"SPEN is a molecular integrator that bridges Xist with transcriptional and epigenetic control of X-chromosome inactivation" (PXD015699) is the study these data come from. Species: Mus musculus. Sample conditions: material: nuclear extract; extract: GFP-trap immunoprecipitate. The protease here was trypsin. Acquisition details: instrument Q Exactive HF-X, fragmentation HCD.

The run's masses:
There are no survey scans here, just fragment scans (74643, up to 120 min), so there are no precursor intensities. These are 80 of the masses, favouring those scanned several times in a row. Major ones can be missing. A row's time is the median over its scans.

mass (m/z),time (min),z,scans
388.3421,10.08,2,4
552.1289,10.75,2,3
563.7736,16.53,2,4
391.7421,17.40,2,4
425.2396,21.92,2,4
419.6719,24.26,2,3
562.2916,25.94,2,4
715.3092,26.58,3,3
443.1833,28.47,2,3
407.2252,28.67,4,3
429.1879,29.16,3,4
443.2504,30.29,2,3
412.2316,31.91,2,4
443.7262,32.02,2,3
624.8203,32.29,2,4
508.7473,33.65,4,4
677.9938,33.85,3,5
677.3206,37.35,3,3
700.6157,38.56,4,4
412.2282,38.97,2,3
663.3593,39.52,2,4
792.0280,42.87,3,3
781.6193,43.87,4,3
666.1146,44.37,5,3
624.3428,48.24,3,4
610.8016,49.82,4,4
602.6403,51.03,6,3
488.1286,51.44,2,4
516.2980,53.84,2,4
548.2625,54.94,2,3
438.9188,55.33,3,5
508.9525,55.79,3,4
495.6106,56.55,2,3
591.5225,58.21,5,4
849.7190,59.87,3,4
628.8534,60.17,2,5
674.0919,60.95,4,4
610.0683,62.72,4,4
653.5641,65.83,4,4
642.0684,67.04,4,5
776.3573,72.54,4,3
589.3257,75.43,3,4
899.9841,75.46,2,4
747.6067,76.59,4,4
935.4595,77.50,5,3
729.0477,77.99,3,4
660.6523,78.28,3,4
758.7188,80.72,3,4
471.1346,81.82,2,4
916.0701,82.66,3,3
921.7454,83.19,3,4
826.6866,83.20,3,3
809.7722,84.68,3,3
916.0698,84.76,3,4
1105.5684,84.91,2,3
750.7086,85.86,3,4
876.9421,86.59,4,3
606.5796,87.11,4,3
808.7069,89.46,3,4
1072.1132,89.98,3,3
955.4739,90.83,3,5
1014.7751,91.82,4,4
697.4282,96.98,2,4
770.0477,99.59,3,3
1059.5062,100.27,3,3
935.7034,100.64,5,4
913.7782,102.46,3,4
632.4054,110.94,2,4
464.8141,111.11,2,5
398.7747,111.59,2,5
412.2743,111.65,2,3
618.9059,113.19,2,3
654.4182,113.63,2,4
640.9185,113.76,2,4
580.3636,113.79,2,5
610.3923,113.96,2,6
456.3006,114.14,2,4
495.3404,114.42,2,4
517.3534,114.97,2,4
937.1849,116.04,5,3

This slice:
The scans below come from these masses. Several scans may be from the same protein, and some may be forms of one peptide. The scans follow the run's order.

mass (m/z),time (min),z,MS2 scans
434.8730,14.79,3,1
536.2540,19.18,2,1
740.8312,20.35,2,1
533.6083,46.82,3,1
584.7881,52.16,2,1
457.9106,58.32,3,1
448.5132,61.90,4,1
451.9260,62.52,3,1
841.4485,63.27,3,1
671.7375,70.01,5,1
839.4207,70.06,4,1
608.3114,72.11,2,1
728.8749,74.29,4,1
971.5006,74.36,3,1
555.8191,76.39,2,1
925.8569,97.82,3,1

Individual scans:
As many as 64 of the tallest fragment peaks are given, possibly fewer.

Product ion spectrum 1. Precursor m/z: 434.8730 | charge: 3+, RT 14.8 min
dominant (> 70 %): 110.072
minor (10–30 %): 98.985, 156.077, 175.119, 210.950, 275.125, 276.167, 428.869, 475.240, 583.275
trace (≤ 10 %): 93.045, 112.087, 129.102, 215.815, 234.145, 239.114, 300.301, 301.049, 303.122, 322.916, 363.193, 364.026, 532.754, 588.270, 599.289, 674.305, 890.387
Top hit: HTDGHRHGETR (almost certain)
Peak annotations:
| m/z | ion |
|---|---|
| 110.072 | immonium H |
| 583.275 | y10^2 |
| 428.869 | parent-H2O^3 |
| 276.167 | y2 |
| 475.240 | y8^2 |
| 175.119 | y1 |
| 532.754 | y9^2 |
| 112.087 | immonium R-NH3 |
| 239.114 | b2 |
| 599.289 | y5 |

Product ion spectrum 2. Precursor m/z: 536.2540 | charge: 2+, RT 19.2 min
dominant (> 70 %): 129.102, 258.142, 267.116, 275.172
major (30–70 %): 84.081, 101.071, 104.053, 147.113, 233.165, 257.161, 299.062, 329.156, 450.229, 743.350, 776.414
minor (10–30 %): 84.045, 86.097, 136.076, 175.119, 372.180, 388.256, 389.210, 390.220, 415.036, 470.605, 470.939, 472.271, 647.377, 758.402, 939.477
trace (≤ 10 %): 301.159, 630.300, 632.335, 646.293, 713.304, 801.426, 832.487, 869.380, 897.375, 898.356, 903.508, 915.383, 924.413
Top hit: GDRPPCSPSR (almost certain)
Peak annotations:
| m/z | ion |
|---|---|
| 743.350 | y7 |
| 450.229 | y8^2 |
| 329.156 | b3 |
| 175.119 | y1 |
| 372.180 | y7^2 |
| 301.159 | a3 |
| 646.293 | y6 |
| 713.304 | b7 |

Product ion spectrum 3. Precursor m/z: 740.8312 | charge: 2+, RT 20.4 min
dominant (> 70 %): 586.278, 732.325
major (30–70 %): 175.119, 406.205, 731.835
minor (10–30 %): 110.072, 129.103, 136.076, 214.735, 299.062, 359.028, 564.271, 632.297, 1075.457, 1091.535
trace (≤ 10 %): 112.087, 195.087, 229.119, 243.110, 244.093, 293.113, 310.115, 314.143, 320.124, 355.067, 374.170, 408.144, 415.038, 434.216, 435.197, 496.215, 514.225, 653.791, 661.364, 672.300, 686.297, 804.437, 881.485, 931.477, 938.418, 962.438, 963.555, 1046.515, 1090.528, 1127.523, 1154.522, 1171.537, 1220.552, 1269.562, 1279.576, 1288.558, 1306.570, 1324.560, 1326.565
Top hit: HGDGYRYPESGSR (almost certain)
Peak annotations:
| m/z | ion |
|---|---|
| 586.278 | y10^2 |
| 732.325 | parent-NH3^2 |
| 731.835 | parent-H2O^2 |
| 175.119 | y1 |
| 406.205 | y4 |
| 110.072 | immonium H |
| 136.076 | immonium Y |
| 1075.457 | b9 |
| 632.297 | y6 |
| 195.087 | b2 |
| 1326.565 | y12-NH3 |
| 310.115 | b3 |
| 672.300 | y12^2 |
| 686.297 | b6 |
| 112.087 | immonium R-NH3 |
| 1171.537 | y10 |
| 1269.562 | y11-NH3 |
| 1154.522 | y10-NH3 |

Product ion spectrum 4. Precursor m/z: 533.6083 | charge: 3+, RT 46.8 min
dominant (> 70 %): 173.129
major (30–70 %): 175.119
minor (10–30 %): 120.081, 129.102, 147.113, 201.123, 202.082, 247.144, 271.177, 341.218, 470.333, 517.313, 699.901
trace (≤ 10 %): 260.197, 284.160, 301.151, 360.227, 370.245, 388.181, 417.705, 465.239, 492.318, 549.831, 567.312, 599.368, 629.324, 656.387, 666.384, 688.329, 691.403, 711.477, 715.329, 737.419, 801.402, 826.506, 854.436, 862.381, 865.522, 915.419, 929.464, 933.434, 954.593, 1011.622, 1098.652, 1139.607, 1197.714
Top hit: TDKTPDGFAVPEPPK (highly likely)
Peak annotations:
| m/z | ion |
|---|---|
| 341.218 | y3 |
| 129.102 | y1-H2O |
| 147.113 | y1 |
| 120.081 | immonium F |
| 567.312 | y5 |
| 284.160 | y5^2 |
| 933.434 | b9 |
| 737.419 | y7 |
| 715.329 | b7 |
| 666.384 | y6 |
| 915.419 | b9-H2O |
Apparently also in the isolation window: SISNVSGKDIQPLIK/3 at m/z 533.64, with b2 201.123, y2 260.197, y4 470.333, y6 711.477, y7 826.506, y8 954.593, y9 1011.622, y10 1098.652, y11 1197.714

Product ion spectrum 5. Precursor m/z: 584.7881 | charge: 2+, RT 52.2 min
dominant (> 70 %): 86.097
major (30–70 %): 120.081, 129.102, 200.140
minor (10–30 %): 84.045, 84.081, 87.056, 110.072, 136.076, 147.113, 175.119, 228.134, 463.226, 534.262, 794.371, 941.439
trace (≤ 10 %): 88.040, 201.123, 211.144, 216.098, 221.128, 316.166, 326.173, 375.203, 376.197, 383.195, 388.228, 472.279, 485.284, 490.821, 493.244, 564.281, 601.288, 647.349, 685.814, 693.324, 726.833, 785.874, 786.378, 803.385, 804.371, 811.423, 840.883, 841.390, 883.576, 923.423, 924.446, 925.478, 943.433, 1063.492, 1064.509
Top hit: NLFTEAGCSVK (almost certain)
Peak annotations:
| m/z | ion |
|---|---|
| 86.097 | immonium L/I |
| 200.140 | a2 |
| 120.081 | immonium F |
| 129.102 | y1-H2O |
| 228.134 | b2 |
| 84.081 | immonium K-NH3 |
| 147.113 | y1 |
| 84.045 | immonium E-H2O |
| 87.056 | a1 |
| 941.439 | y9 |
| 794.371 | y8 |
| 564.281 | y6 |
| 375.203 | b3 |
| 693.324 | y7 |
| 493.244 | y5 |
| 923.423 | y9-H2O |

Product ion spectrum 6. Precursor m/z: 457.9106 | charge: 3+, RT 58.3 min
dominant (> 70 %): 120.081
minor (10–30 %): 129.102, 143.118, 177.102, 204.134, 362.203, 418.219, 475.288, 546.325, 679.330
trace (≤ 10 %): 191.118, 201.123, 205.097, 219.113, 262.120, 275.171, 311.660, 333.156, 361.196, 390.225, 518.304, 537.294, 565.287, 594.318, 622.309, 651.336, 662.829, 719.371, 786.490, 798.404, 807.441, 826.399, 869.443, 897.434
Top hit: RGFGFGGFAISAGK (almost certain)
Peak annotations:
| m/z | ion |
|---|---|
| 120.081 | immonium F |
| 362.203 | y4 |
| 679.330 | b7 |
| 418.219 | b4 |
| 546.325 | y6 |
| 475.288 | y5 |
| 177.102 | internal GF-CO |
| 204.134 | y2 |
| 129.102 | y1-H2O |
| 191.118 | internal FA-CO |
| 275.171 | y3 |
| 826.399 | b8 |
| 651.336 | a7 |
| 798.404 | a8 |
| 622.309 | b6 |
| 537.294 | a5 |
| 565.287 | b5 |
| 205.097 | internal GF |
| 219.113 | internal FA |
| 897.434 | b9 |
| 869.443 | a9 |
| 262.120 | internal GFG |
| 311.660 | b6^2 |
| 594.318 | a6 |
| 807.441 | y9 |
| 201.123 | internal IS |
| 390.225 | a4 |
| 333.156 | internal GGFA |
| 361.196 | b3 |

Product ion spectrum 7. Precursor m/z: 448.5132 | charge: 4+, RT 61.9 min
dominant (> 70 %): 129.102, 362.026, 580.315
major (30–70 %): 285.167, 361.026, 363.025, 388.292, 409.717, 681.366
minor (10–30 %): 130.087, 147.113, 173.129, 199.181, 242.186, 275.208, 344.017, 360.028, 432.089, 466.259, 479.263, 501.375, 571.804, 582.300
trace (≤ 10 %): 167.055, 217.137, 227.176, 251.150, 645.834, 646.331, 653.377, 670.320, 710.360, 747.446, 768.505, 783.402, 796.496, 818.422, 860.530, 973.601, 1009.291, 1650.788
Top hit: RQPEAVHLLDMILKK (almost certain)
Peak annotations:
| m/z | ion |
|---|---|
| 580.315 | b10^2 |
| 129.102 | y1-H2O |
| 388.292 | y3 |
| 409.717 | b7^2 |
| 285.167 | b2 |
| 681.366 | b6 |
| 275.208 | y2 |
| 147.113 | y1 |
| 466.259 | b8^2 |
| 199.181 | internal LL-CO |
| 501.375 | y4 |
| 242.186 | internal LK |
| 582.300 | b5 |
| 130.087 | y1-NH3 |
| 571.804 | b10-NH3^2 |
| 479.263 | internal HLLD |
| 653.377 | a6 |
| 227.176 | internal LL |
| 747.446 | y6 |
| 251.150 | internal HL |
| 860.530 | y7 |
| 646.331 | b11^2 M+1 |
| 645.834 | b11^2 |
| 818.422 | b7 |

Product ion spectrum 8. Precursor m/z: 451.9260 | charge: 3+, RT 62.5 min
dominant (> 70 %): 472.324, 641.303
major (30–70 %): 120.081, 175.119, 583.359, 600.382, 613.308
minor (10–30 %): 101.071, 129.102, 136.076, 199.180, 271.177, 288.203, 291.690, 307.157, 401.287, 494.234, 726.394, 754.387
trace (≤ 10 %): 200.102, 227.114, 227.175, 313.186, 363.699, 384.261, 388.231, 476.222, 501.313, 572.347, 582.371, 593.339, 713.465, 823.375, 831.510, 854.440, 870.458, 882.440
Top hit: SRYSFIQALIR (almost certain)
Peak annotations:
| m/z | ion |
|---|---|
| 641.303 | b5 |
| 472.324 | y4 |
| 600.382 | y5 |
| 120.081 | immonium F |
| 175.119 | y1 |
| 613.308 | a5 |
| 583.359 | y5-NH3 |
| 401.287 | y3 |
| 754.387 | b6 |
| 101.071 | immonium Q |
| 494.234 | b4 |
| 288.203 | y2 |
| 726.394 | a6 |
| 136.076 | immonium Y |
| 199.180 | internal LI-CO |
| 271.177 | y2-NH3 |
| 313.186 | internal IQA |
| 227.114 | b2-NH3 |
| 476.222 | b4-H2O |
| 227.175 | internal LI |
| 200.102 | internal QA |
| 882.440 | b7 |
| 384.261 | y3-NH3 |
| 713.465 | y6 |

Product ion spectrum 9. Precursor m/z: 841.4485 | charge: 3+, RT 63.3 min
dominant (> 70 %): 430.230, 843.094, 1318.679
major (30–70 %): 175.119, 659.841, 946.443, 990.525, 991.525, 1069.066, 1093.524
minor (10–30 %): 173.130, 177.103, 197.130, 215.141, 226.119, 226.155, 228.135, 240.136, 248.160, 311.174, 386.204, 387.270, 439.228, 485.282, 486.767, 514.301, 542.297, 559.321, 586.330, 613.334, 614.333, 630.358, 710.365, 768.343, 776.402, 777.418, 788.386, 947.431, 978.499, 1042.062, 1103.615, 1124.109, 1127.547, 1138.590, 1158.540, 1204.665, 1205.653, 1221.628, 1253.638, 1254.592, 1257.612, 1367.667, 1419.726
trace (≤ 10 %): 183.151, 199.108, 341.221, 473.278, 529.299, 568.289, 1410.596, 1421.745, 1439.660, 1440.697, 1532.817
Top hit: AGEKGVAYTLLTPKDSNFAGDLVR (almost certain)
Peak annotations:
| m/z | ion |
|---|---|
| 1318.679 | y12 |
| 659.841 | y12^2 |
| 1069.066 | y20^2 |
| 175.119 | y1 |
| 1093.524 | y10 |
| 990.525 | b10 |
| 978.499 | y9 |
| 710.365 | y13^2 |
| 1419.726 | y13 |
| 777.418 | y7 |
| 387.270 | y3 |
| 542.297 | b6 |
| 776.402 | b8 |
| 228.135 | internal GVA |
| 215.141 | internal TL |
| 226.155 | internal PK |
| 630.358 | y6 |
| 1204.665 | b12 |
| 439.228 | b9^2 |
| 386.204 | b4 |
| 1103.615 | b11 |
| 613.334 | b7 |
| 1221.628 | y11 |
| 559.321 | y5 |
| 197.130 | internal TL-H2O |
| 1124.109 | y21-H2O^2 |
| 514.301 | a6 |
| 486.767 | b10-H2O^2 |
| 1532.817 | y14 |
| 199.108 | internal TP |

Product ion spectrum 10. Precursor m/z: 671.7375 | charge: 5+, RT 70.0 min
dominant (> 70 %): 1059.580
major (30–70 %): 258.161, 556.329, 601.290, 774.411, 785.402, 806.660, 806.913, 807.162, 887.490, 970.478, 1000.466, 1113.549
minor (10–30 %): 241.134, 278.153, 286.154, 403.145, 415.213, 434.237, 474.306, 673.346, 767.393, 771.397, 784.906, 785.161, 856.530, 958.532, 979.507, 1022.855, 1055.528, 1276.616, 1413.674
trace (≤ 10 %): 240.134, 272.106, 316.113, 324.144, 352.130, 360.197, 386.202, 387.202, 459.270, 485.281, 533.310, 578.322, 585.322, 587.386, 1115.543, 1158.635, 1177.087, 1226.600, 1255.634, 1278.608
Top hit: MSAEDIEKVNKGIGIENIHYLNDGLWHMK (highly likely)
Peak annotations:
| m/z | ion |
|---|---|
| 970.478 | y16^2 |
| 601.290 | y4 |
| 1000.466 | y8 |
| 1113.549 | y9 |
| 785.402 | b15-NH3^2 M+1 |
| 771.397 | y6 |
| 1055.528 | y18^2 |
| 1276.616 | y10 |
| 415.213 | y3 |
| 979.507 | y25^3 |
| 784.906 | b15-NH3^2 |
| 278.153 | y2 |
| 403.145 | internal SAED |
| 1413.674 | y11 |
| 272.106 | b3-H2O |
| 316.113 | internal AED |
| 386.202 | y6^2 |

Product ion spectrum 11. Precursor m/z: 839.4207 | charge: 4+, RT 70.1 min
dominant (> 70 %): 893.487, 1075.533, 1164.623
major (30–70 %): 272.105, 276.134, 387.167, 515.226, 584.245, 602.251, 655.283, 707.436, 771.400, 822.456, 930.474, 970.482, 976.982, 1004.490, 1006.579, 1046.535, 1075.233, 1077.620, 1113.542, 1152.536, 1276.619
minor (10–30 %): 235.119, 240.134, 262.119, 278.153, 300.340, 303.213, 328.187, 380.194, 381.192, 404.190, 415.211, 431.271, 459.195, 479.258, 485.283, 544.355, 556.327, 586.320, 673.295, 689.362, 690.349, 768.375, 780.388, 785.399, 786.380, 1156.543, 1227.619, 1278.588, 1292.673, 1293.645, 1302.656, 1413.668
Same neutral mass as scan 10, at another charge and at about the same time. Shared peaks include that scan's y2, y3, y6, y9, y10, y11 and y16^2.
Top hit: MSAEDIEKVNKGIGIENIHYLNDGLWHMK (highly likely)
Peak annotations:
| m/z | ion |
|---|---|
| 1046.535 | y18-H2O^2 |
| 1113.542 | y9 |
| 970.482 | y16^2 |
| 1075.233 | y28^3 |
| 1276.619 | y10 |
| 771.400 | y6 |
| 272.105 | b3-H2O |
| 415.211 | y3 |
| 1413.668 | y11 |
| 262.119 | a3 |
| 278.153 | y2 |
| 1227.619 | b11-H2O |
| 1302.656 | b12 |

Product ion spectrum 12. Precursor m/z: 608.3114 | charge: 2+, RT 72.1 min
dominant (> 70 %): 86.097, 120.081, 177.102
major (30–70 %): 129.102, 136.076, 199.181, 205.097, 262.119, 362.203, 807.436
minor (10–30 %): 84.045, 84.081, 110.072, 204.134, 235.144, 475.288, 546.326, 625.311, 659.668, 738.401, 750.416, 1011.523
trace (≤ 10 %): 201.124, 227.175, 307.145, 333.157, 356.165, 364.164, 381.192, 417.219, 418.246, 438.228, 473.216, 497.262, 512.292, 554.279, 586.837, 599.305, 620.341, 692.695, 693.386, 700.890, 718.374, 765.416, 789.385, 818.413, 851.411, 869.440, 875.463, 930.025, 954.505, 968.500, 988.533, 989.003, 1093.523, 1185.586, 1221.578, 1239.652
Relative to scan 6, this peptide measures about 156.10 Da lighter. Recurring here: that scan's y2, y4, y5, y6 and y9. Moved by the same mass: scan 6's b3 to 205.097 (b2 here), b4 to 262.119 (b3 here).
Top hit: GFGFGGFAISAGK (almost certain)
Peak annotations:
| m/z | ion |
|---|---|
| 177.102 | a2 |
| 86.097 | immonium L/I |
| 120.081 | immonium F |
| 205.097 | b2 |
| 807.436 | y9 |
| 262.119 | b3 |
| 129.102 | y1-H2O |
| 362.203 | y4 |
| 1011.523 | y11 |
| 84.081 | immonium K-NH3 |
| 204.134 | y2 |
| 546.326 | y6 |
| 750.416 | y8 |
| 475.288 | y5 |
| 201.124 | internal IS |
| 954.505 | y10 |
| 333.157 | internal GGFA |
| 693.386 | y7 |
| 599.305 | parent-H2O^2 |
| 497.262 | y11-H2O^2 |

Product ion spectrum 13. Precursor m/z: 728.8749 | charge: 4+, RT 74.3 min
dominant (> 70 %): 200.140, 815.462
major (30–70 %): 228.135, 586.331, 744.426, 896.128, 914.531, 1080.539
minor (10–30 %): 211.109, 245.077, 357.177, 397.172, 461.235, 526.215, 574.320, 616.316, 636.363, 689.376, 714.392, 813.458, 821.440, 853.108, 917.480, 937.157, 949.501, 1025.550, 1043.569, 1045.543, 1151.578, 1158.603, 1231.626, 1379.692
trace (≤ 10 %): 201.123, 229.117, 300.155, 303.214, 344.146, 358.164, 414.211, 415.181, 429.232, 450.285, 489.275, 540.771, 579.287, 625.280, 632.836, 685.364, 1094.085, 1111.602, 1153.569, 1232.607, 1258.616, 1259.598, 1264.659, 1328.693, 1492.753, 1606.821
Top hit: NLEGANQHVSKELLDLAMQNAWFRK (almost certain)
Peak annotations:
| m/z | ion |
|---|---|
| 200.140 | a2 |
| 228.135 | b2 |
| 1080.539 | y8 |
| 821.440 | y6 |
| 949.501 | y7 |
| 1151.578 | y9 |
| 397.172 | b4-NH3 |
| 636.363 | y4 |
| 357.177 | b3 |
| 1379.692 | y11 |
| 211.109 | b2-NH3 |
| 1264.659 | y10 |
| 632.836 | y10^2 |
| 540.771 | y8^2 |
| 450.285 | y3 |
| 300.155 | internal LEG |
| 303.214 | y2 |

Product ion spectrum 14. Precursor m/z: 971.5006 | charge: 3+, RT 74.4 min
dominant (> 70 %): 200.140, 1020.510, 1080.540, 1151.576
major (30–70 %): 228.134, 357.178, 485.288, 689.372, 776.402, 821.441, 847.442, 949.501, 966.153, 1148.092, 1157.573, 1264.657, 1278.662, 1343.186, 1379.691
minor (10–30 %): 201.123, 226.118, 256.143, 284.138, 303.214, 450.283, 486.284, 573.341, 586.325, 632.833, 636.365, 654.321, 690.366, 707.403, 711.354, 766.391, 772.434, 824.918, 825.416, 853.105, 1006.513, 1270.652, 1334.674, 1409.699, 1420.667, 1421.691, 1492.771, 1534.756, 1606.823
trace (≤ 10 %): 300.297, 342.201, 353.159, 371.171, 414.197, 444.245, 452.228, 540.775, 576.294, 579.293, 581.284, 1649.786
The same neutral mass as scan 13, in a different charge state and at about the same time. The peaks in common include that scan's y6, y7, y8, y8^2, y9, y10, y10^2 and y11.
Top hit: NLEGANQHVSKELLDLAMQNAWFRK (almost certain)
Peak annotations:
| m/z | ion |
|---|---|
| 200.140 | a2 |
| 1151.576 | y9 |
| 1080.540 | y8 |
| 949.501 | y7 |
| 228.134 | b2 |
| 1379.691 | y11 |
| 821.441 | y6 |
| 1264.657 | y10 |
| 1343.186 | y23^2 |
| 1278.662 | y22^2 |
| 357.178 | b3 |
| 825.416 | b15^2 M+1 |
| 1492.771 | y12 |
| 636.365 | y4 |
| 654.321 | b12^2 |
| 824.918 | b15^2 |
| 632.833 | y10^2 |
| 1334.674 | y23-NH3^2 |
| 450.283 | y3 |
| 707.403 | y5 |
| 690.366 | y5-NH3 |
| 303.214 | y2 |
| 452.228 | internal QHVS |
| 576.294 | y9^2 |
| 371.171 | internal GANQ |
| 342.201 | internal LLD |
| 444.245 | internal VSKE |
| 581.284 | b11-NH3^2 |
| 414.197 | b4 |
| 540.775 | y8^2 |

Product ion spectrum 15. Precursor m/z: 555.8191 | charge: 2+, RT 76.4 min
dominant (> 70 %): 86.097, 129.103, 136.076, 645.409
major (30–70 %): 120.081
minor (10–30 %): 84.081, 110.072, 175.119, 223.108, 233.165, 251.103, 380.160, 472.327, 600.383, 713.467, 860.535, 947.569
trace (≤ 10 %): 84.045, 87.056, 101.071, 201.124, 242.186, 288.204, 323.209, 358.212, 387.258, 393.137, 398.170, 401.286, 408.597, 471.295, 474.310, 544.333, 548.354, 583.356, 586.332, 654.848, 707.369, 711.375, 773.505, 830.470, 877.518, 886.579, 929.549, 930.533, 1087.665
Against scan 8, this peptide measures about 243.13 Da lighter. The peaks in common include scan 8's y1, y2, y3, y4, y5 and y6. Shifted by that mass: scan 8's b4 to 251.103 (b2 here), b5 to 398.170 (b3 here).
Top hit: YSFIQALIR (almost certain)
Peak annotations:
| m/z | ion |
|---|---|
| 86.097 | immonium L/I |
| 136.076 | immonium Y |
| 120.081 | immonium F |
| 600.383 | y5 |
| 175.119 | y1 |
| 223.108 | a2 |
| 860.535 | y7 |
| 713.467 | y6 |
| 947.569 | y8 |
| 472.327 | y4 |
| 251.103 | b2 |
| 380.160 | b3-H2O |
| 101.071 | immonium Q |
| 288.204 | y2 |
| 84.045 | immonium Q-NH3 |
| 401.286 | y3 |
| 583.356 | y5-NH3 |
| 398.170 | b3 |
| 929.549 | y8-H2O |
| 930.533 | y8-NH3 |

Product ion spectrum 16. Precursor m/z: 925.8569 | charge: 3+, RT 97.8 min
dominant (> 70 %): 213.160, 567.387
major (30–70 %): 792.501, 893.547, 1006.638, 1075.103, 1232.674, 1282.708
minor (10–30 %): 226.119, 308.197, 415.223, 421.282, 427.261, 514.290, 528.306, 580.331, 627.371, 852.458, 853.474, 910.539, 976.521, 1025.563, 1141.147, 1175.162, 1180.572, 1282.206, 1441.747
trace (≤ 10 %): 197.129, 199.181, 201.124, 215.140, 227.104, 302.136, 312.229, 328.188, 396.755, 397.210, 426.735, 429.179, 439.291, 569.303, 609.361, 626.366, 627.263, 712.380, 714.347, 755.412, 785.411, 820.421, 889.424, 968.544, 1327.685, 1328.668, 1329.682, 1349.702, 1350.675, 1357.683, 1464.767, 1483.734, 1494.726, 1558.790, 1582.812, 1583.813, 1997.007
Top hit: VLVDSLVDDDRTLQSLLTPQPPLLK (almost certain)
Peak annotations:
| m/z | ion |
|---|---|
| 567.387 | y5 |
| 213.160 | b2 |
| 792.501 | y7 |
| 893.547 | y8 |
| 1282.708 | y23^2 M+1 |
| 1075.103 | y19^2 |
| 1232.674 | y22^2 |
| 1006.638 | y9 |
| 1025.563 | y18^2 |
| 1282.206 | y23^2 |
| 1175.162 | y21^2 |
| 308.197 | internal PPL |
| 415.223 | internal LVDS |
| 627.371 | b6 |
| 514.290 | b5 |
| 226.119 | internal PQ |
| 1441.747 | b13 |
| 910.539 | y16^2 |
| 421.282 | internal PPLL |
| 427.261 | b4 |
| 820.421 | b15-NH3^2 |
| 215.140 | internal TL |
| 312.229 | b3 |
| 396.755 | y7^2 |
| 328.188 | internal LVD |
| 201.124 | internal SL |
| 197.129 | internal TL-H2O |
| 302.136 | internal VDS |
| 712.380 | b13-H2O^2 |
| 1329.682 | b12 M+1 |
| 785.411 | b14^2 |
| 609.361 | b6-H2O |
| 1328.668 | b12 |

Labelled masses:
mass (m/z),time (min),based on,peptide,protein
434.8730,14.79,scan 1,HTDGHRHGETR,Ddx42
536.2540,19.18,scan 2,GDRPPCSPSR,Ptbp3
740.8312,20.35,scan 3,HGDGYRYPESGSR,Ddx42
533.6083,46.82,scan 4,TDKTPDGFAVPEPPK,Ddx42
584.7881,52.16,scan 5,NLFTEAGCSVK,Ptbp3
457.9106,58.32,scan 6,RGFGFGGFAISAGK,Ddx42
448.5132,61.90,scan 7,RQPEAVHLLDMILKK,Nup205
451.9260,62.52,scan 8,SRYSFIQALIR,Nup205
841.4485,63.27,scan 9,AGEKGVAYTLLTPKDSNFAGDLVR,Ddx42
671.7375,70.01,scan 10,MSAEDIEKVNKGIGIENIHYLNDGLWHMK,Mcts1
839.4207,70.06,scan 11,MSAEDIEKVNKGIGIENIHYLNDGLWHMK,Mcts1
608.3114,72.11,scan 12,GFGFGGFAISAGK,Ddx42
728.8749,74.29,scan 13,NLEGANQHVSKELLDLAMQNAWFRK,Ddx42
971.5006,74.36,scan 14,NLEGANQHVSKELLDLAMQNAWFRK,Ddx42
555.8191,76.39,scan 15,YSFIQALIR,Nup205
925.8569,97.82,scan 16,VLVDSLVDDDRTLQSLLTPQPPLLK,Nup205

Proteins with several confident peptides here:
- Scans 1, 3, 4, 6, 9, 12, 13 and 14: 7 peptides of ATP-dependent RNA helicase DDX42 (Ddx42, Q810A7). These scans cover residues 12-25, 592-640, 835-858 and 907-921 of its 929 residues.
- Scans 2 and 5: 2 peptides of Polypyrimidine tract-binding protein 3 (Ptbp3, Q8BHD7). These scans cover residues 21-30 and 464-474 of its 523 residues.
- Scans 7, 8, 15 and 16: 4 peptides of MKIAA0225 protein (Nup205, Q6ZQG1). These scans cover residues 90-104, 1583-1607 and 2046-2056 of its 2067 residues.